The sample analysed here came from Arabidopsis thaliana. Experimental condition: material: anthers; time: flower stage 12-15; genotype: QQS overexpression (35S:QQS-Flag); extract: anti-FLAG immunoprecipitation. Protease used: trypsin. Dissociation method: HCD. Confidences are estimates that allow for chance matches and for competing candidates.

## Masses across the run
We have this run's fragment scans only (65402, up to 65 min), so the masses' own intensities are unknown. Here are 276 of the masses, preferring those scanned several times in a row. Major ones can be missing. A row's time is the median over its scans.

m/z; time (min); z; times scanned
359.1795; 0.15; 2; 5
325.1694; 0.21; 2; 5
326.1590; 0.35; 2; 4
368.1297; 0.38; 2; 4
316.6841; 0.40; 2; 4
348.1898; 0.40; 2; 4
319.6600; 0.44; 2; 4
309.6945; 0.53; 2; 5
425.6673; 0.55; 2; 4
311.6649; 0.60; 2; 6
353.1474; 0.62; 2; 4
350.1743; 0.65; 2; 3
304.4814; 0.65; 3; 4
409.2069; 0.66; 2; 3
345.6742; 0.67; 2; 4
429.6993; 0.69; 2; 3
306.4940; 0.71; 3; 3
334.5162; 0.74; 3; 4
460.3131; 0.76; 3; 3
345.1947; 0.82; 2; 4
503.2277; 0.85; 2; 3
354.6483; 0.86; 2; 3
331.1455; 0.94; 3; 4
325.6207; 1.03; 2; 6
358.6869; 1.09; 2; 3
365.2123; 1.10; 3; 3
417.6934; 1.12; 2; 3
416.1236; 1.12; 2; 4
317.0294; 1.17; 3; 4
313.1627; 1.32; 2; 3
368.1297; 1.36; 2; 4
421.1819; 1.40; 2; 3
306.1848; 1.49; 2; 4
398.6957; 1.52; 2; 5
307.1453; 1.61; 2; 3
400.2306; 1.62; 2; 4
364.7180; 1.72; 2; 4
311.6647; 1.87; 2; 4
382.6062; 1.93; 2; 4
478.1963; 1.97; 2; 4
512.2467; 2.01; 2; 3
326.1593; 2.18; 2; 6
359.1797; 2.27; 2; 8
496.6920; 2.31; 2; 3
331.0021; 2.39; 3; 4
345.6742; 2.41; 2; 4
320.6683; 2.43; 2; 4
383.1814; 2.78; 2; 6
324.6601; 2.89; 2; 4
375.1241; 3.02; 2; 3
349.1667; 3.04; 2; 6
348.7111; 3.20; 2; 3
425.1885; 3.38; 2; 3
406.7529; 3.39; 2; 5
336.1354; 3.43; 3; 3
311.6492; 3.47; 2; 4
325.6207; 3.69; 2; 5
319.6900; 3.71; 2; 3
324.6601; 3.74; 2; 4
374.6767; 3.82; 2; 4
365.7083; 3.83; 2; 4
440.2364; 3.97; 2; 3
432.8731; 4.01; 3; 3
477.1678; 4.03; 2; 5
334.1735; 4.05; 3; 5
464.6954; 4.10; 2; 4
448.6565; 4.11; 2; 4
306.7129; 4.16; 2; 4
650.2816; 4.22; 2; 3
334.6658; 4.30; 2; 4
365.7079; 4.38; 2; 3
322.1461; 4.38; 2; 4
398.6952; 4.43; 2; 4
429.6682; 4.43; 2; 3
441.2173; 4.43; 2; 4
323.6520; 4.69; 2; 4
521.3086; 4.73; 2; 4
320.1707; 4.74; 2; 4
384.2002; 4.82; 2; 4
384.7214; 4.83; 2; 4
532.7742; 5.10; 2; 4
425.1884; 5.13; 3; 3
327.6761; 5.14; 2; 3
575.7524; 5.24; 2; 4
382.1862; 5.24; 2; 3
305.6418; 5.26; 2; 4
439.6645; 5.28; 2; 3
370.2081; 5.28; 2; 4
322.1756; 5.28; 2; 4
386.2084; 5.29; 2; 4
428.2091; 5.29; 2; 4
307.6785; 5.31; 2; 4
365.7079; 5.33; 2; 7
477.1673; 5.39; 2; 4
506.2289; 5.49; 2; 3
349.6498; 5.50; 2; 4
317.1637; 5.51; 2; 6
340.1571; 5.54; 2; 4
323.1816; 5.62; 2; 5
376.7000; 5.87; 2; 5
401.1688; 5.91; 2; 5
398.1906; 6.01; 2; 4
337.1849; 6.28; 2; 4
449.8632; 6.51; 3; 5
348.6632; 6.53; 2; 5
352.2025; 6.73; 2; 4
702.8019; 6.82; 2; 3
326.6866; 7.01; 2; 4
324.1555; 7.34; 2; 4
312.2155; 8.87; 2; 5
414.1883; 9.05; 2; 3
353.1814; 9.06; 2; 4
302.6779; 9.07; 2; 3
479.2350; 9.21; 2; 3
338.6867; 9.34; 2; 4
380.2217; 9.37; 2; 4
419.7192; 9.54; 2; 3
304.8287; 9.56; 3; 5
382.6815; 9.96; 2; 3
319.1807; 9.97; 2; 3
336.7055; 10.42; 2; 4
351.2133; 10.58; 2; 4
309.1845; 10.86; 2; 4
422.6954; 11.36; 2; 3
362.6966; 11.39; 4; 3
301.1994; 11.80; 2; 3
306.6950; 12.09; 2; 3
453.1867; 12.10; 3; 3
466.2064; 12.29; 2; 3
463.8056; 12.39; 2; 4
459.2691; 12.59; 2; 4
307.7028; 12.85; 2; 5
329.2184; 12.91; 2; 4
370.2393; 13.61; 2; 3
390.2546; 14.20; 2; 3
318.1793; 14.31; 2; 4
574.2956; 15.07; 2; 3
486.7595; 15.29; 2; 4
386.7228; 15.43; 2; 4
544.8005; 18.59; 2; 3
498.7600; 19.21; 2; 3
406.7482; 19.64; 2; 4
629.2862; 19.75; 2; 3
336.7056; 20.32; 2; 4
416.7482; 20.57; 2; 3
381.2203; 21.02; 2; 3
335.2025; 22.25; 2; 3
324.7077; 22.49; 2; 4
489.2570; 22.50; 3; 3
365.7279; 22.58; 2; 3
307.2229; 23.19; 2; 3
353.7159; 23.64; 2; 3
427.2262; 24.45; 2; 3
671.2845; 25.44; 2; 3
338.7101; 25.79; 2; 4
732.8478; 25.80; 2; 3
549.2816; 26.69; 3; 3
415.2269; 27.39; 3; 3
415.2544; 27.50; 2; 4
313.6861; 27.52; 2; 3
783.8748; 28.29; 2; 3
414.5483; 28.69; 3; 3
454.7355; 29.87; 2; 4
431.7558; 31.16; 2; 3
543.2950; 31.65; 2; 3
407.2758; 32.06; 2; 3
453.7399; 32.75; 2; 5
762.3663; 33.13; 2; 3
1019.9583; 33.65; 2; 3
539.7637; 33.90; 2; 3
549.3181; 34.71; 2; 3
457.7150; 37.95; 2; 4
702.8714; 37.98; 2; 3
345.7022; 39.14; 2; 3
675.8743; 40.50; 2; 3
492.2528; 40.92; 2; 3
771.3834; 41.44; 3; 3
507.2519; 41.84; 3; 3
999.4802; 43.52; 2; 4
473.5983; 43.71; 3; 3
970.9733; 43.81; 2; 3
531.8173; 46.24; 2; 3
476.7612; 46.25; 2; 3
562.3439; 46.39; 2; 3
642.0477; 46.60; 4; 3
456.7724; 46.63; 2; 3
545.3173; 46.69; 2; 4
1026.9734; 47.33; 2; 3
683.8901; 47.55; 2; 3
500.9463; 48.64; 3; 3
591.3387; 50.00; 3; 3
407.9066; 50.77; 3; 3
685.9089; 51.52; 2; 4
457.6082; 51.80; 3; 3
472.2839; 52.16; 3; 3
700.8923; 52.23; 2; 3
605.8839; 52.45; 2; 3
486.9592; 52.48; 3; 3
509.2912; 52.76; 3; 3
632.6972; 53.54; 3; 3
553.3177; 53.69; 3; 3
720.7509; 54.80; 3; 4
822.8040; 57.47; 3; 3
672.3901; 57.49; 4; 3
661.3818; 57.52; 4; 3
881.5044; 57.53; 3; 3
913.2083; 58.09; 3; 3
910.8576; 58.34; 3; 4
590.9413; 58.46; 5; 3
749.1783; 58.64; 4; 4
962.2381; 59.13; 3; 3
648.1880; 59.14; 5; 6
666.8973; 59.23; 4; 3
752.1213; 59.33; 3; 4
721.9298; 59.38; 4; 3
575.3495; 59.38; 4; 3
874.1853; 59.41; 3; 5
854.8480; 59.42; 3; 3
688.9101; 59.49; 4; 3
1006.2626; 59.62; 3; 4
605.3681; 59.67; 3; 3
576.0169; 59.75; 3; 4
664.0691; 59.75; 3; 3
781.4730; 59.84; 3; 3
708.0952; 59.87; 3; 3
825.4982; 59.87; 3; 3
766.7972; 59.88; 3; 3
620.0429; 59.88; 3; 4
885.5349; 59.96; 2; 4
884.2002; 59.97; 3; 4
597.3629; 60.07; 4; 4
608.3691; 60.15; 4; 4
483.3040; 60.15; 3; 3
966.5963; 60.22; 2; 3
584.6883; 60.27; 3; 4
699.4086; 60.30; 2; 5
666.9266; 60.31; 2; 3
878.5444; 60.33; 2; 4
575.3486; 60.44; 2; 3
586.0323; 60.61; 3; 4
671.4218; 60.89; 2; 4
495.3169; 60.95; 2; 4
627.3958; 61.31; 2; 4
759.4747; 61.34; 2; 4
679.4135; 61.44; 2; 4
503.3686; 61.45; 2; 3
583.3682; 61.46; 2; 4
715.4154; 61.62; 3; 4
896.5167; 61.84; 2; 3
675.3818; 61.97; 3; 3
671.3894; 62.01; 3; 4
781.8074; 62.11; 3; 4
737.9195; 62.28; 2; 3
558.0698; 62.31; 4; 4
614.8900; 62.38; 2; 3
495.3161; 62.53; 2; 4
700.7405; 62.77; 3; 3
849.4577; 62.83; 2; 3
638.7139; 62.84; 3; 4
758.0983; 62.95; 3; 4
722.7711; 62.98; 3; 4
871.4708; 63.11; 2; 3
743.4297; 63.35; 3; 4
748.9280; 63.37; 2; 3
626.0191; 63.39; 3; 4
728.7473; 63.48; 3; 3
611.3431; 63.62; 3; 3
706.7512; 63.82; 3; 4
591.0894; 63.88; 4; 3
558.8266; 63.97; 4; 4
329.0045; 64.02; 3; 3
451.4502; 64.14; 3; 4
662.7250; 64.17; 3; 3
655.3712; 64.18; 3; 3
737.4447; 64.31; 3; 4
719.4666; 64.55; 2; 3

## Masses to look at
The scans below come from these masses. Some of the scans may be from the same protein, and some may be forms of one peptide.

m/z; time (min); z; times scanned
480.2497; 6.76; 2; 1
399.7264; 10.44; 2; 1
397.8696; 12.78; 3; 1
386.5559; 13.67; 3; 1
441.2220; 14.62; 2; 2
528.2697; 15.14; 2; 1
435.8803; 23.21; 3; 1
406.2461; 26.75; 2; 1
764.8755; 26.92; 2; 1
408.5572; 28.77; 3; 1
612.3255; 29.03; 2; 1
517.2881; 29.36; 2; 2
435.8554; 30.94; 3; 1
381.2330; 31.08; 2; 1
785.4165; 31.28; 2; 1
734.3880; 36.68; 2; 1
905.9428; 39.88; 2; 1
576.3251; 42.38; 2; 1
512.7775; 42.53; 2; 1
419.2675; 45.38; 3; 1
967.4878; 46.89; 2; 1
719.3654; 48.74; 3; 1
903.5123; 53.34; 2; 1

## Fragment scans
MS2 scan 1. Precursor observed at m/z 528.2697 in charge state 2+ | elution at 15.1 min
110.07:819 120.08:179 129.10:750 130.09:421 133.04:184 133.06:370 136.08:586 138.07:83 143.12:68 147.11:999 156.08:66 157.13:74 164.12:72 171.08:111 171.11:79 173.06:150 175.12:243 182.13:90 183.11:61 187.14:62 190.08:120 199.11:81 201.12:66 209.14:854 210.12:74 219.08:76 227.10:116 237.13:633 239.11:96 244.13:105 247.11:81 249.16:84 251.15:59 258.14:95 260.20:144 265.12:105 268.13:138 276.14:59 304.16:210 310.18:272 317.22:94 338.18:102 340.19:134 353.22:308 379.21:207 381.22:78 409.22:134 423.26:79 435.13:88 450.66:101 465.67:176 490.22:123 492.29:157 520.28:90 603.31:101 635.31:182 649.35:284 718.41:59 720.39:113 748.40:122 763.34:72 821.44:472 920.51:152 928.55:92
Proposed sequence: IQHIIC[+57.0215]TGN (low, 55%)
Matched peaks: 110.07: immonium H; 133.04: immonium C(cam); 133.06: y1; 173.06: y2-NH3; 190.08: y2; 379.21: b3; 492.29: b4

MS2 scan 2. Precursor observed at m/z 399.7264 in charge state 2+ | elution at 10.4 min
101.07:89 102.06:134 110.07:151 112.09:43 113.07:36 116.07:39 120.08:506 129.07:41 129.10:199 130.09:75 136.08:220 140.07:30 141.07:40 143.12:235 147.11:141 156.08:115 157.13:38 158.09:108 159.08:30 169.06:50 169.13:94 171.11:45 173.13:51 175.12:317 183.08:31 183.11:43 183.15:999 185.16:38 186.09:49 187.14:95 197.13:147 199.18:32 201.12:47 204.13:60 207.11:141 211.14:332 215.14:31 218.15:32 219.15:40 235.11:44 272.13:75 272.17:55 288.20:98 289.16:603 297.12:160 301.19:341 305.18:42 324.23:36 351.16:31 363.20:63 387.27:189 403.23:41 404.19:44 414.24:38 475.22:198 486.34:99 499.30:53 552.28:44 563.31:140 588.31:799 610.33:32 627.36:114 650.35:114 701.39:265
Proposed sequence: PILADNR (high, 99%)
Matched peaks: 112.09: immonium R-NH3; 158.09: y1-NH3; 175.12: y1; 183.15: a2; 211.14: b2; 272.13: y2-NH3; 289.16: y2; 324.23: b3; 404.19: y3; 475.22: y4; 588.31: y5; 701.39: y6

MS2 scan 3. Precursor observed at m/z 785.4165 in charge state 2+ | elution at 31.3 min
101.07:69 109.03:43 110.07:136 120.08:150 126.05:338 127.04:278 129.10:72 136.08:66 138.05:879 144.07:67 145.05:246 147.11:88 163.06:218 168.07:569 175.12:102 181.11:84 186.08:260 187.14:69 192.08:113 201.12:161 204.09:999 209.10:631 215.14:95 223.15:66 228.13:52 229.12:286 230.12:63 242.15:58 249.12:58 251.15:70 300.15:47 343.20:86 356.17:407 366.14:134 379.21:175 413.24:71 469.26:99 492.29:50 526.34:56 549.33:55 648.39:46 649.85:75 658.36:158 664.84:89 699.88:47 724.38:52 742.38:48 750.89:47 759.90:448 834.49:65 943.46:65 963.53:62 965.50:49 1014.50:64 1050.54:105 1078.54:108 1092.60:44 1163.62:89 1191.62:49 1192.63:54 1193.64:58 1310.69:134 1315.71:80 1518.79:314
Proposed sequence: IQHIIC[+57.0215]TGNLC[+57.0215]IK (fairly high, 90%)
Matched peaks: 101.07: immonium Q; 110.07: immonium H; 129.10: y1-H2O; 147.11: y1; 242.15: b2; 379.21: b3; 492.29: b4; 664.84: y11²⁺; 1078.54: y9; 1191.62: y10; 1192.63: y10 isotope; 1193.64: y10 2nd isotope

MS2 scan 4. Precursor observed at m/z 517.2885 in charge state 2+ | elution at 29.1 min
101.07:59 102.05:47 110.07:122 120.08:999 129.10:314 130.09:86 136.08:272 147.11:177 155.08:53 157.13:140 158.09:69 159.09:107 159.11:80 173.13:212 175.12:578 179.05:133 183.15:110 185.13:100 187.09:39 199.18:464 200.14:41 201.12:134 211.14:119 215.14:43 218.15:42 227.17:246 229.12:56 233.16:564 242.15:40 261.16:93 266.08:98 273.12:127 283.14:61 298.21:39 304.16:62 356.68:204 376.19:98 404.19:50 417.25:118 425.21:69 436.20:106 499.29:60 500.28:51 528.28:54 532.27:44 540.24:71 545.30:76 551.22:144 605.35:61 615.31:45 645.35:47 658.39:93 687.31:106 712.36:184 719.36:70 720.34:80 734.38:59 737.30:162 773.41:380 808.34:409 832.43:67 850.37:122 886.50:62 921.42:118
Proposed sequence: FLDLQGNVK (high, 99%)
Matched peaks: 101.07: immonium Q; 120.08: immonium F; 129.10: y1-H2O; 130.09: y1-NH3; 147.11: y1; 233.16: a2; 261.16: b2; 376.19: b3; 417.25: y4; 528.28: y5-NH3; 545.30: y5; 658.39: y6; 773.41: y7; 886.50: y8

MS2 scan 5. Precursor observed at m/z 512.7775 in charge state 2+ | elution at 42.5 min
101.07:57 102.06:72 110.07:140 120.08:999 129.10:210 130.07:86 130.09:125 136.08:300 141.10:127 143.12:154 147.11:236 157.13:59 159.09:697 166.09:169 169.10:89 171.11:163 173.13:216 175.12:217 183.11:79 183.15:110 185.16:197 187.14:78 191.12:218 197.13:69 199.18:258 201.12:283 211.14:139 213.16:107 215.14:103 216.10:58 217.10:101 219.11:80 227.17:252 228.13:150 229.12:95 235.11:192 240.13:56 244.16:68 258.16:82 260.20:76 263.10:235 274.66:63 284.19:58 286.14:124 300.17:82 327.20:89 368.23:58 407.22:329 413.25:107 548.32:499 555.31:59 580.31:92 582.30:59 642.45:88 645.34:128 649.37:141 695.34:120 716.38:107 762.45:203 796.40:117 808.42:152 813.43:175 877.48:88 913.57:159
Proposed sequence: FDLTPLYR (high, 99%)
Matched peaks: 120.08: immonium F; 136.08: immonium Y; 175.12: y1; 235.11: a2; 263.10: b2; 274.66: y4²⁺; 548.32: y4; 649.37: y5; 762.45: y6; 877.48: y7

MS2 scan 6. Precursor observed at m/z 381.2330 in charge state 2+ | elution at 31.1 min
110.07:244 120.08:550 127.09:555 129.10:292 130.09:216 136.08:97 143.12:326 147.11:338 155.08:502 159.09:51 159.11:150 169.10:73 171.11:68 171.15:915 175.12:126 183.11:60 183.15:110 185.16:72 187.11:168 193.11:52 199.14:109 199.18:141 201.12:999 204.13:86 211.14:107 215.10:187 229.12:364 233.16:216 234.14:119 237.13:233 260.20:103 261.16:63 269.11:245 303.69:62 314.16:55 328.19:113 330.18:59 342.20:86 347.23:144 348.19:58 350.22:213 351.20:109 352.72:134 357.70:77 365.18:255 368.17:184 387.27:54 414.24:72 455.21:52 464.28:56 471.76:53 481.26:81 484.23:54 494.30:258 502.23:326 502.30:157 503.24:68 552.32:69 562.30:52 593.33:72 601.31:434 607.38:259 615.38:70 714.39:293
Proposed sequence: GPIFSLK (high, 99%)
Matched peaks: 120.08: immonium F; 127.09: a2; 129.10: y1-H2O; 130.09: y1-NH3; 147.11: y1; 155.08: b2; 260.20: y2; 330.18: internal-IFS-H2O; 347.23: y3; 348.19: internal-IFS; 352.72: y6²⁺; 494.30: y4; 607.38: y5

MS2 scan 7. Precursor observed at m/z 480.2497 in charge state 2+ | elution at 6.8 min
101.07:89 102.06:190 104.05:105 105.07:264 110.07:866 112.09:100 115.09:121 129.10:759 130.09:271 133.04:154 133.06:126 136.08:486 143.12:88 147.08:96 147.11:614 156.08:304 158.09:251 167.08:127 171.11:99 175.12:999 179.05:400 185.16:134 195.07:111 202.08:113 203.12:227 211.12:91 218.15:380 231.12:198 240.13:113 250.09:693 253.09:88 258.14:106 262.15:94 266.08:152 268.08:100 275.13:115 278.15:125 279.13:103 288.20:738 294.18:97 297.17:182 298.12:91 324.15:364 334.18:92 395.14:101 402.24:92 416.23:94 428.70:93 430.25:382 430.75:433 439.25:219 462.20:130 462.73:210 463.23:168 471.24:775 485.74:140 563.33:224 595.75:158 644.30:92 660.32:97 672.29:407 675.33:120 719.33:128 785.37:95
Proposed sequence: QREEELR (high, 98%)
Matched peaks: 101.07: a1; 102.06: immonium E; 112.09: immonium R-NH3; 158.09: y1-NH3; 175.12: y1; 288.20: y2; 471.24: p-H2O²⁺; 644.30: a5; 672.29: b5; 675.33: y5; 785.37: b6

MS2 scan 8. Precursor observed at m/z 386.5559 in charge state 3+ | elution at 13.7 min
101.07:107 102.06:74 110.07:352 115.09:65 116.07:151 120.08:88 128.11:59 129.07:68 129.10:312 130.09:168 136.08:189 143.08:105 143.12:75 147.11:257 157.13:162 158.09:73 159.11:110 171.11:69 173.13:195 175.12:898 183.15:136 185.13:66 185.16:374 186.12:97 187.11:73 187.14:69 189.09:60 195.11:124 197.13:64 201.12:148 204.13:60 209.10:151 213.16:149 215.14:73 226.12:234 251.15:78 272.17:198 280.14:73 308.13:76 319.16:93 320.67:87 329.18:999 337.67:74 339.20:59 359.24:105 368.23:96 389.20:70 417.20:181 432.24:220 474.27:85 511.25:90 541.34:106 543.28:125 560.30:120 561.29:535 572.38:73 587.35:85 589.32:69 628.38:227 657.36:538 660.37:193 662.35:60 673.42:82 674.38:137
Proposed sequence: HAAHLSGVPLR (high, 99%)
Matched peaks: 110.07: immonium H; 158.09: y1-NH3; 175.12: y1; 209.10: b2; 280.14: b3; 337.67: b7²⁺; 368.23: y3-NH3; 389.20: a4; 417.20: b4; 541.34: y5; 628.38: y6

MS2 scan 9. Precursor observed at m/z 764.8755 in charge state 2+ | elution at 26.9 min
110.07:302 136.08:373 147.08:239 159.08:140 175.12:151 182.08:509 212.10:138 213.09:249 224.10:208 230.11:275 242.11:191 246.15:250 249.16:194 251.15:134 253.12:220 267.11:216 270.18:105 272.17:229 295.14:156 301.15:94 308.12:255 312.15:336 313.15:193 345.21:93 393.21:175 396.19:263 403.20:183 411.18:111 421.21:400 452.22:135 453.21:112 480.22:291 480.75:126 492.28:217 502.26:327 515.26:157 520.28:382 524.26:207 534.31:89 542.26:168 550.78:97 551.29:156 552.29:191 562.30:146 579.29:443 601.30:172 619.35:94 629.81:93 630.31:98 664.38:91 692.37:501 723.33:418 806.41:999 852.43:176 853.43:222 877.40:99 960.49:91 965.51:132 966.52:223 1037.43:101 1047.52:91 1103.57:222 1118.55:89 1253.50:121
Proposed sequence: HEGGVVINPGSATGAY (high, 99%)
Matched peaks: 110.07: immonium H; 136.08: immonium Y; 159.08: internal-SA; 182.08: y1; 212.10: internal-NP; 224.10: internal-PGS-H2O; 230.11: internal-ATG; 242.11: internal-PGS; 253.12: y2; 267.11: b2; 301.15: internal-ATGA; 313.15: internal-PGSA; 411.18: y4; 452.22: a5; 480.22: b5; 480.75: b10²⁺; 515.26: b11-H2O²⁺; 524.26: b11²⁺; 550.78: b12-H2O²⁺; 551.29: a6; 579.29: b6; 601.30: b13-H2O²⁺; 629.81: b14-H2O²⁺; 630.31: b14-H2O²⁺ isotope; 664.38: a7; 692.37: b7; 723.33: y8; 806.41: b8; 960.49: b10; 1047.52: b11; 1118.55: b12

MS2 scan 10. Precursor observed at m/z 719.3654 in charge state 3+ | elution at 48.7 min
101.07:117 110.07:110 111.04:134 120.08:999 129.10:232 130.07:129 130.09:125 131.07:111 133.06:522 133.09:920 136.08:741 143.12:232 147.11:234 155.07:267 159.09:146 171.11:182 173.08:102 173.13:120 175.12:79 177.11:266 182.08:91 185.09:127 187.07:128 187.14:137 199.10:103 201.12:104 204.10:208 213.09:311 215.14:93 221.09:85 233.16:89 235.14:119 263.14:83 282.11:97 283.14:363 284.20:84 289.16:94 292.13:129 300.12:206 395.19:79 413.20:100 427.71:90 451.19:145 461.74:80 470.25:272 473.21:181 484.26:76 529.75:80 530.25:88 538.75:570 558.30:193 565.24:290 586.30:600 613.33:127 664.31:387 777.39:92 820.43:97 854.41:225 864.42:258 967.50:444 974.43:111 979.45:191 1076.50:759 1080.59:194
Proposed sequence: FSTHIPNGLLPDSIVNSGC[+57.0215]K (high, 99%)
Matched peaks: 110.07: immonium H; 120.08: immonium F; 129.10: y1-H2O; 130.09: y1-NH3; 143.12: internal-GL-CO; 147.11: y1; 171.11: internal-GL; 173.13: internal-SI-CO; 185.09: internal-PD-CO; 201.12: internal-SI; 213.09: internal-PD; 282.11: internal-PDS-H2O; 284.20: internal-GLL; 300.12: internal-PDS; 413.20: internal-LPDS; 427.71: b8²⁺; 451.19: y4; 473.21: b4; 484.26: b9²⁺; 529.75: y10-H2O²⁺; 530.25: y10-H2O²⁺ isotope; 538.75: y10²⁺; 558.30: a5; 565.24: y5; 586.30: b5; 664.31: y6; 777.39: y7; 854.41: b8; 864.42: y8; 967.50: b9; 979.45: y9; 1076.50: y10; 1080.59: b10

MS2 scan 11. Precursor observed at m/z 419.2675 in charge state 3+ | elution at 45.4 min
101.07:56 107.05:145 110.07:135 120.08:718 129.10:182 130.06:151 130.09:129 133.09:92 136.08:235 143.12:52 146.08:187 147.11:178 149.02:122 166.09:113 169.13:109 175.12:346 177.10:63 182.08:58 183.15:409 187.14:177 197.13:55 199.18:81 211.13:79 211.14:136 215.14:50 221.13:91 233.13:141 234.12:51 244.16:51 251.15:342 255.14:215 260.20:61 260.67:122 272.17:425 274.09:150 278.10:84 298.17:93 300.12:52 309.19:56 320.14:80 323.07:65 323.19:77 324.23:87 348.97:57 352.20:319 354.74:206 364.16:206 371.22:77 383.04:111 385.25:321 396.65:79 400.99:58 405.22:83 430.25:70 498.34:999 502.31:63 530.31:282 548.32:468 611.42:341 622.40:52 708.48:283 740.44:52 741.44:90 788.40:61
Proposed sequence: LHTPVPLLIPR (high, 99%)
Matched peaks: 110.07: immonium H; 169.13: internal-PV-CO; 175.12: y1; 183.15: internal-PL-CO; 197.13: internal-PV; 211.14: internal-PL; 251.15: b2; 255.14: y2-NH3; 272.17: y2; 298.17: internal-TPV; 323.19: b6²⁺; 324.23: internal-PLL; 352.20: b3; 354.74: y6²⁺; 385.25: y3; 498.34: y4; 530.31: b5-H2O; 548.32: b5; 611.42: y5; 708.48: y6; 740.44: b7-H2O

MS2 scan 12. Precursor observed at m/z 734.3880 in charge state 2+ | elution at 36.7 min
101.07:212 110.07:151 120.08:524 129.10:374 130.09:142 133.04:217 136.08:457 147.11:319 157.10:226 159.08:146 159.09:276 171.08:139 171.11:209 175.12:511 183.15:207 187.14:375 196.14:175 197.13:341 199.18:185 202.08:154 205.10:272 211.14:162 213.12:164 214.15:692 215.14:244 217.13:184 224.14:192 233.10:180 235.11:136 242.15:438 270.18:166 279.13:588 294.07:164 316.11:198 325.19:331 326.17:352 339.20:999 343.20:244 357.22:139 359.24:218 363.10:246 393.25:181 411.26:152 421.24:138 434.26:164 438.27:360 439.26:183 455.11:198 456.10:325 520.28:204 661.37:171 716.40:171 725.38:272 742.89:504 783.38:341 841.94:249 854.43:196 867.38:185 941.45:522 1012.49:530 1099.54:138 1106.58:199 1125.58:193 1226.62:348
Proposed sequence: QLTLASASFDSTVK (high, 99%)
Matched peaks: 101.07: a1; 120.08: immonium F; 129.10: y1-H2O; 130.09: y1-NH3; 147.11: y1; 214.15: a2; 224.14: b2-H2O; 242.15: b2; 325.19: b3-H2O; 326.17: b3-NH3; 343.20: b3; 434.26: y4; 438.27: b4-H2O; 439.26: b4-NH3; 725.38: p-H2O²⁺; 783.38: y7; 854.43: y8; 941.45: y9; 1012.49: y10; 1125.58: y11; 1226.62: y12

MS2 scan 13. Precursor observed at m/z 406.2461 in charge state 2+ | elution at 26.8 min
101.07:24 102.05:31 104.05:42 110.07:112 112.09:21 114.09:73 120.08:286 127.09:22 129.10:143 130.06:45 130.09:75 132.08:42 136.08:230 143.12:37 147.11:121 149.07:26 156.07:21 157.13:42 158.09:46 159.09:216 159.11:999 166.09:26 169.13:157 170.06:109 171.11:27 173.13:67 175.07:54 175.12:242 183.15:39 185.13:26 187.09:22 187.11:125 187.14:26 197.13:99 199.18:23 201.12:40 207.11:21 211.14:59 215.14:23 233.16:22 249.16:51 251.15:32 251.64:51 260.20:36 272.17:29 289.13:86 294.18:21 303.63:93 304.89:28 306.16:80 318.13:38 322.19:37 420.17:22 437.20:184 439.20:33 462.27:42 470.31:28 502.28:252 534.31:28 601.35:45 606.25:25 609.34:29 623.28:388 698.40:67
Proposed sequence: IPVPVMR (fairly high, 95%)
Matched peaks: 104.05: immonium M; 112.09: immonium R-NH3; 158.09: y1-NH3; 175.12: y1; 183.15: a2; 211.14: b2; 251.64: y4²⁺; 289.13: y2-NH3; 306.16: y2; 502.28: y4; 601.35: y5; 698.40: y6

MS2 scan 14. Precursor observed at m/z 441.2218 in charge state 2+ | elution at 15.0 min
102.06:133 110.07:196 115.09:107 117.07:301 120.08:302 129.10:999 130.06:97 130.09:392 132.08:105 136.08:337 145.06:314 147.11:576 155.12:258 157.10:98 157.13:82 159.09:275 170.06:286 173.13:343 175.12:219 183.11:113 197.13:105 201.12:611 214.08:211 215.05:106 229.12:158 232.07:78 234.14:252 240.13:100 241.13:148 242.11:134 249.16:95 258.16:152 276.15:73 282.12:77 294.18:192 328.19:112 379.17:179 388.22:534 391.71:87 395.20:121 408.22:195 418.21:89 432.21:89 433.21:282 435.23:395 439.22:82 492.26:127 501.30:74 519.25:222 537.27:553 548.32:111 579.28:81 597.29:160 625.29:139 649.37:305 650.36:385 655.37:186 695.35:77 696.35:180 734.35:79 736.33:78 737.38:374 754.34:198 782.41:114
Proposed sequence: GSSLENFK (high, 99%)
Matched peaks: 102.06: immonium E; 117.07: a2; 120.08: immonium F; 129.10: y1-H2O; 130.09: y1-NH3; 145.06: b2; 147.11: y1; 214.08: b3-H2O; 294.18: y2; 408.22: y3; 432.21: p-H2O²⁺; 519.25: y4-H2O; 537.27: y4; 737.38: y6

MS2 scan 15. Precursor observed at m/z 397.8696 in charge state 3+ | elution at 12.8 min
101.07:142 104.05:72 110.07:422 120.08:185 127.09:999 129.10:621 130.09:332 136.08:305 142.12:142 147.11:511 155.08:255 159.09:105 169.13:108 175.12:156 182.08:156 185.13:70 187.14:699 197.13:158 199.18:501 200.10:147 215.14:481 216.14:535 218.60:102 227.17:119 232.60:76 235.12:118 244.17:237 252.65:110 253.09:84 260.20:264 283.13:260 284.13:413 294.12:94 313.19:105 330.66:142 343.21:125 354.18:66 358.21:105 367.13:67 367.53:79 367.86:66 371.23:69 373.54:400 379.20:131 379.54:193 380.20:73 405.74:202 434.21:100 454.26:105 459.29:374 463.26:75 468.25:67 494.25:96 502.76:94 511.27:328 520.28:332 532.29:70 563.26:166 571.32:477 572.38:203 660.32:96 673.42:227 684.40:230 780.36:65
Proposed sequence: TPHPVPEVC[+57.0215]R (fairly high, 90%)
Matched peaks: 110.07: immonium H; 175.12: y1; 330.66: y5²⁺; 380.20: y6²⁺; 434.21: y3; 532.29: b5; 563.26: y4; 660.32: y5

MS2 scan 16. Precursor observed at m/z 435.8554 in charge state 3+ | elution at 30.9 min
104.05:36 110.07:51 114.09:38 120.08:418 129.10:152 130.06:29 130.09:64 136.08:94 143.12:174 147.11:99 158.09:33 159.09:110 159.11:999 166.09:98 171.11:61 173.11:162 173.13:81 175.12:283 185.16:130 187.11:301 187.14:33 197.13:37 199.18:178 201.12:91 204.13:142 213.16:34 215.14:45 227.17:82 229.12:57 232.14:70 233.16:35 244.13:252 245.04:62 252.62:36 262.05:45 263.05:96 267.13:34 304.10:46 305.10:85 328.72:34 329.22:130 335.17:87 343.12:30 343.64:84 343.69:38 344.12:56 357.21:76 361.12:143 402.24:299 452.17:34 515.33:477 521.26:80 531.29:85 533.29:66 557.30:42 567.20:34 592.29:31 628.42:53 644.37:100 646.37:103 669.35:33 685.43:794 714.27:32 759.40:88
Proposed sequence: DPHGC[+57.0215]FAWMGK (fairly high, 95%)
Matched peaks: 104.05: immonium M; 110.07: immonium H; 120.08: immonium F; 129.10: y1-H2O; 130.09: y1-NH3; 147.11: y1; 159.09: immonium W; 187.11: y2-NH3; 204.13: y2; 252.62: y4-NH3²⁺; 335.17: y3; 521.26: y4; 567.20: b5; 592.29: y5; 714.27: b6

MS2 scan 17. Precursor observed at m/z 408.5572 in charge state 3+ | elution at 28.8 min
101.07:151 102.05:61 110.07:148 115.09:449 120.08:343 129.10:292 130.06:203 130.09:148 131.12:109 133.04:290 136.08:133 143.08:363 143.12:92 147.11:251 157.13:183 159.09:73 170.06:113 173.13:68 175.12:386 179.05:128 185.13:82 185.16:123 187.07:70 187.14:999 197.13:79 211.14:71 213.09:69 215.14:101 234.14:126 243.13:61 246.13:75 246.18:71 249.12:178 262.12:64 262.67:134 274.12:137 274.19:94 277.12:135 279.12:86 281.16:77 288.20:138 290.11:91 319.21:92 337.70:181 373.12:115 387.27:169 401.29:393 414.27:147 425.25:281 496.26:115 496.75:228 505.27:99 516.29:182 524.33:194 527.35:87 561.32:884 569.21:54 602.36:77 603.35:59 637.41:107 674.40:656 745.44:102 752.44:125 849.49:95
Proposed sequence: TIC[+57.0215]PDLHIVR (high, 99%)
Matched peaks: 110.07: immonium H; 133.04: immonium C(cam); 175.12: y1; 187.14: a2; 197.13: b2-H2O; 215.14: b2; 262.67: y4²⁺; 274.19: y2; 319.21: y5²⁺; 373.12: internal-C[+57.0215]PD; 387.27: y3; 425.25: y7²⁺; 496.26: y8-H2O²⁺; 496.75: y8-NH3²⁺; 505.27: y8²⁺; 524.33: y4; 637.41: y5; 752.44: y6; 849.49: y7

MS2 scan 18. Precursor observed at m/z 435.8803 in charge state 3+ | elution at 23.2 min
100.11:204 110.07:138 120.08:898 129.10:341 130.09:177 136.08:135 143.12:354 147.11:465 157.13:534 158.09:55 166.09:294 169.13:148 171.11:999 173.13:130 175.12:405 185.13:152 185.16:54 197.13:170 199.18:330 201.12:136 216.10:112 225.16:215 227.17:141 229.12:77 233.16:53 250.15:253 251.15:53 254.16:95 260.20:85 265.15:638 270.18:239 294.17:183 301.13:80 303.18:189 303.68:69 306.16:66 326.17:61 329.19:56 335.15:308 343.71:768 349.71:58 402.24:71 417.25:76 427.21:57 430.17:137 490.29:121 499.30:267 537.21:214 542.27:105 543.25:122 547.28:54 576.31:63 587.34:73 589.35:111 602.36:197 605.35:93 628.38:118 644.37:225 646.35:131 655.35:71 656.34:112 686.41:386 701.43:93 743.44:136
Proposed sequence: YHELLLSDC[+57.0215]R (fairly high, 90%)
Matched peaks: 110.07: immonium H; 136.08: immonium Y; 158.09: y1-NH3; 175.12: y1; 301.13: b2; 335.15: y2; 430.17: b3; 537.21: y4; 543.25: b4; 656.34: b5

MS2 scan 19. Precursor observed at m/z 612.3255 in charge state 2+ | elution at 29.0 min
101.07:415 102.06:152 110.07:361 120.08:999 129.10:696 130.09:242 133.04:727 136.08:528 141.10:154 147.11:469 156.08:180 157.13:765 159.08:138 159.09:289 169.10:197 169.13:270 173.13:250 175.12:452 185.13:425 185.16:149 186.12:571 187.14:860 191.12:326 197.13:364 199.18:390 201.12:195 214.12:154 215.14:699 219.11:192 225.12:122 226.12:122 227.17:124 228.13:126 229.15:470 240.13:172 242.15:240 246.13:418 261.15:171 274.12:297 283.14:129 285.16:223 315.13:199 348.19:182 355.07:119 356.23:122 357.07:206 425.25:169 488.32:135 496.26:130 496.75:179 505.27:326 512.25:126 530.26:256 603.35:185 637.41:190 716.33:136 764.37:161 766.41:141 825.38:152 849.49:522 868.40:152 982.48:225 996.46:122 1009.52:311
Same neutral mass as scan 17, in a different charge state and at about the same time. Recurring here: scan 17's b2, y1, y5, y7, y7²⁺ and y8²⁺.
Proposed sequence: TIC[+57.0215]PDLHIVR (fairly high, 90%)
Matched peaks: 110.07: immonium H; 133.04: immonium C(cam); 175.12: y1; 187.14: a2; 197.13: b2-H2O; 215.14: b2; 425.25: y7²⁺; 496.26: y8-H2O²⁺; 496.75: y8-NH3²⁺; 505.27: y8²⁺; 637.41: y5; 849.49: y7; 1009.52: y8

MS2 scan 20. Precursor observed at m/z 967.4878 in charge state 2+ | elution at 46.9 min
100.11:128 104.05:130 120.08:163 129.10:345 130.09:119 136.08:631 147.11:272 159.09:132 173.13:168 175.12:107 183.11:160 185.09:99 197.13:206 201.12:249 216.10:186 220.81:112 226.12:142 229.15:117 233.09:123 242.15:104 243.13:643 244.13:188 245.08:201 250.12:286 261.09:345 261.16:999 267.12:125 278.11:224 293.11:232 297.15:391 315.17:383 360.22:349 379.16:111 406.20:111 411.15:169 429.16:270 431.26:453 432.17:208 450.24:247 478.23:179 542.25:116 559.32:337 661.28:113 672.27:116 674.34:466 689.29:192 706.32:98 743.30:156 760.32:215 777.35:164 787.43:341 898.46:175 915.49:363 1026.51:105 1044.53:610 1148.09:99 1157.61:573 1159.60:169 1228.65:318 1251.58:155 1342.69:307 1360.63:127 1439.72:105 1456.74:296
Proposed sequence: VTNYNNALEQLDQAVNK (high, 99%)
Matched peaks: 129.10: y1-H2O; 130.09: y1-NH3; 136.08: immonium Y; 147.11: y1; 173.13: a2; 183.11: b2-H2O; 201.12: b2; 216.10: internal-TN; 242.15: internal-QL; 243.13: internal-LE; 244.13: y2-NH3; 250.12: internal-NY-CO; 261.16: y2; 278.11: internal-NY; 297.15: b3-H2O; 315.17: b3; 360.22: y3; 379.16: internal-TNY; 431.26: y4; 450.24: a4; 478.23: b4; 559.32: y5; 674.34: y6; 689.29: b6-NH3; 706.32: b6; 760.32: b7-NH3; 777.35: b7; 787.43: y7; 898.46: y8-NH3; 915.49: y8; 1044.53: y9; 1157.61: y10; 1228.65: y11; 1342.69: y12; 1439.72: y13-NH3; 1456.74: y13

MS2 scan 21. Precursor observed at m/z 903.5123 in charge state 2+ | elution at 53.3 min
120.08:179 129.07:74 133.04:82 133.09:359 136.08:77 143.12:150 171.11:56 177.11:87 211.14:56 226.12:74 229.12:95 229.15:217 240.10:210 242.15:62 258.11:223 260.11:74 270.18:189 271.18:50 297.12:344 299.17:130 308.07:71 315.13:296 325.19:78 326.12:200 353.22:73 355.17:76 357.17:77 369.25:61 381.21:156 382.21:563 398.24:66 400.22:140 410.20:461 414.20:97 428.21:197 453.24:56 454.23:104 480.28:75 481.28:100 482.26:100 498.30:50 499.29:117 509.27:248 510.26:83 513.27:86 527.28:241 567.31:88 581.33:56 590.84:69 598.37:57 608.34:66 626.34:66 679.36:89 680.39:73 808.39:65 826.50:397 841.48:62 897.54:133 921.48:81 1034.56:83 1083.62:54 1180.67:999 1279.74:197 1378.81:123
Proposed sequence: EQGIVVPWAPQVELLK (high, 99%)
Matched peaks: 143.12: internal-GI-CO; 171.11: internal-GI; 226.12: internal-PQ; 229.12: internal-VE; 240.10: b2-H2O; 258.11: b2; 270.18: internal-GIV; 297.12: b3-H2O; 299.17: internal-QGI; 315.13: b3; 325.19: internal-PQV; 355.17: internal-PWA; 357.17: internal-QVE; 369.25: internal-GIVV; 398.24: internal-QGIV; 400.22: a4; 410.20: b4-H2O; 428.21: b4; 454.23: internal-PQVE; 499.29: a5; 509.27: b5-H2O; 527.28: b5; 567.31: internal-PQVEL; 590.84: y10²⁺; 608.34: b6-H2O; 626.34: b6; 679.36: internal-PWAPQV; 680.39: internal-PQVELL; 826.50: y7; 897.54: y8; 1083.62: y9; 1180.67: y10; 1279.74: y11; 1378.81: y12

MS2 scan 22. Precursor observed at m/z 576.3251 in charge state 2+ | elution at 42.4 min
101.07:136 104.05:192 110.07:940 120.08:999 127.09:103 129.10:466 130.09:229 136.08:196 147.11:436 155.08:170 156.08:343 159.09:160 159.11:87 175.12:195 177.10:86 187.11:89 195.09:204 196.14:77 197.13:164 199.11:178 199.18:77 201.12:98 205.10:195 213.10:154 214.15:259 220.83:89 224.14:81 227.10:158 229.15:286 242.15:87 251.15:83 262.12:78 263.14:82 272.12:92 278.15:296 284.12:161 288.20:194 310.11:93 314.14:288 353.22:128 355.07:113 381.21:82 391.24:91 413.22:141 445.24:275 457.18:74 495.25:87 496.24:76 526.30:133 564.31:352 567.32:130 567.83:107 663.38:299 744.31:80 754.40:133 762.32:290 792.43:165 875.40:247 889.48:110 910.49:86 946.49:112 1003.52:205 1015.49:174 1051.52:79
Proposed sequence: QLGVDILVTGH (high, 99%)
Matched peaks: 101.07: a1; 110.07: immonium H; 156.08: y1; 195.09: y2-H2O; 213.10: y2; 214.15: a2; 224.14: b2-H2O; 242.15: b2; 272.12: internal-GVD; 314.14: y3; 381.21: b4-NH3; 413.22: y4; 495.25: b5-H2O; 496.24: b5-NH3; 526.30: y5; 567.32: p-H2O²⁺; 754.40: y7; 910.49: y9

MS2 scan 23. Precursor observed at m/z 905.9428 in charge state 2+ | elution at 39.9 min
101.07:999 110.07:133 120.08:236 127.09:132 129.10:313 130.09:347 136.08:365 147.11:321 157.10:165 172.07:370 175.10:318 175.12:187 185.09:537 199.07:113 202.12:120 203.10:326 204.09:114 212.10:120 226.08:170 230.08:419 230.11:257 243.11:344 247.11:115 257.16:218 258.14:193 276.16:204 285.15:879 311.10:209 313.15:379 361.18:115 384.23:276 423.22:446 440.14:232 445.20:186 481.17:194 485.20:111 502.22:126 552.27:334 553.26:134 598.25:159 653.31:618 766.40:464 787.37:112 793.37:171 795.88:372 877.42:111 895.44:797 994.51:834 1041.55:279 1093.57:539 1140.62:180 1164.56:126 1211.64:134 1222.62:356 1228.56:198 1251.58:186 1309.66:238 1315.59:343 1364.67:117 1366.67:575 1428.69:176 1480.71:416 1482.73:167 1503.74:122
Proposed sequence: TTQNGSEVVELTEFEK (high, 99%)
Matched peaks: 101.07: immonium Q; 120.08: immonium F; 129.10: y1-H2O; 130.09: y1-NH3; 147.11: y1; 172.07: internal-NG; 175.10: a2; 185.09: b2-H2O; 202.12: internal-TQ-CO; 203.10: b2; 212.10: internal-TQ-H2O; 230.11: internal-TQ; 243.11: internal-QN; 258.14: y2-H2O; 276.16: y2; 313.15: b3-H2O; 423.22: y3; 445.20: b4; 485.20: b5-NH3; 502.22: b5; 552.27: y4; 653.31: y5; 766.40: y6; 795.88: y14-H2O²⁺; 877.42: y7-H2O; 895.44: y7; 994.51: y8; 1093.57: y9; 1222.62: y10; 1309.66: y11; 1366.67: y12; 1480.71: y13

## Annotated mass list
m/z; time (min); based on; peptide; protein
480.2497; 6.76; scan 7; QREEELR; SEC15B
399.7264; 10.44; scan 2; PILADNR; UGT78D1
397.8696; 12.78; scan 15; TPHPVPEVC[+57.0215]R; LFR
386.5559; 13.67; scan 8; HAAHLSGVPLR; SEC15B
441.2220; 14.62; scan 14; GSSLENFK; UGT78D1
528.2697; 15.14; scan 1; IQHIIC[+57.0215]TGN (uncertain); VPS29, if the peptide is right
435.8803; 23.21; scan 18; YHELLLSDC[+57.0215]R; SEC15B
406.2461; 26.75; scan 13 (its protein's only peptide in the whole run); IPVPVMR; SRL1 (rests on one peptide)
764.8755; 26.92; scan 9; HEGGVVINPGSATGAY; VPS29
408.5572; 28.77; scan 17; TIC[+57.0215]PDLHIVR; VPS29
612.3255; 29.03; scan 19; TIC[+57.0215]PDLHIVR; VPS29
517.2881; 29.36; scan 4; FLDLQGNVK; CYP76C1
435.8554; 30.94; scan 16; DPHGC[+57.0215]FAWMGK; UGT78D1
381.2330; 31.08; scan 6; GPIFSLK; HOS15 (or a close relative)
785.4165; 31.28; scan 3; IQHIIC[+57.0215]TGNLC[+57.0215]IK; VPS29
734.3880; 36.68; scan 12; QLTLASASFDSTVK; HOS15
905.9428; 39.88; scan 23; TTQNGSEVVELTEFEK; SOT16
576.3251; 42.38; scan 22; QLGVDILVTGH; VPS29
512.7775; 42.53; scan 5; FDLTPLYR; SEC15B (or a close relative)
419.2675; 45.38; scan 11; LHTPVPLLIPR; CYP76C1
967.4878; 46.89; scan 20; VTNYNNALEQLDQAVNK; MSD1
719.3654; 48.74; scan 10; FSTHIPNGLLPDSIVNSGC[+57.0215]K; SOT16
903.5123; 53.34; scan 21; EQGIVVPWAPQVELLK; UGT78D1 (or a close relative)

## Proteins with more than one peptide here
- Scans 2, 14, 16 and 21: 4 peptides of Flavonol-3-O-rhamnosyltransferase (UGT78D1, Q9S9P6). These scans cover residues 257-267, 325-340, 370-376 and 437-444 of its 453 residues. 1 of the peptides could also come from a close relative.
- Scans 3, 9, 17, 19 and 22: 4 peptides of Vacuolar protein sorting-associated protein 29 (VPS29, Q9STT2). These scans cover residues 32-44, 52-61, 106-116 and 125-140 of its 190 residues. Scan 1 may belong here too.
- Scans 4 and 11: 2 peptides of Cytochrome P450 76C1 (CYP76C1, O64636). These scans cover residues 236-244 and 372-382 of its 512 residues.
- Scans 5, 7, 8 and 18: 4 peptides of Exocyst complex component SEC15B (SEC15B, F4JHH5). These scans cover residues 236-242, 290-297, 415-424 and 555-565 of its 787 residues. 1 of the peptides could also come from a close relative.
- Scans 6 and 12: 2 peptides of WD40 repeat-containing protein HOS15 (HOS15, Q9FN19). These scans cover residues 366-372 and 511-524 of its 613 residues. 1 of the peptides could also come from a close relative.
- Scans 10 and 23: 2 peptides of Cytosolic sulfotransferase 16 (SOT16, Q9C9D0). These scans cover residues 5-20 and 140-159 of its 338 residues.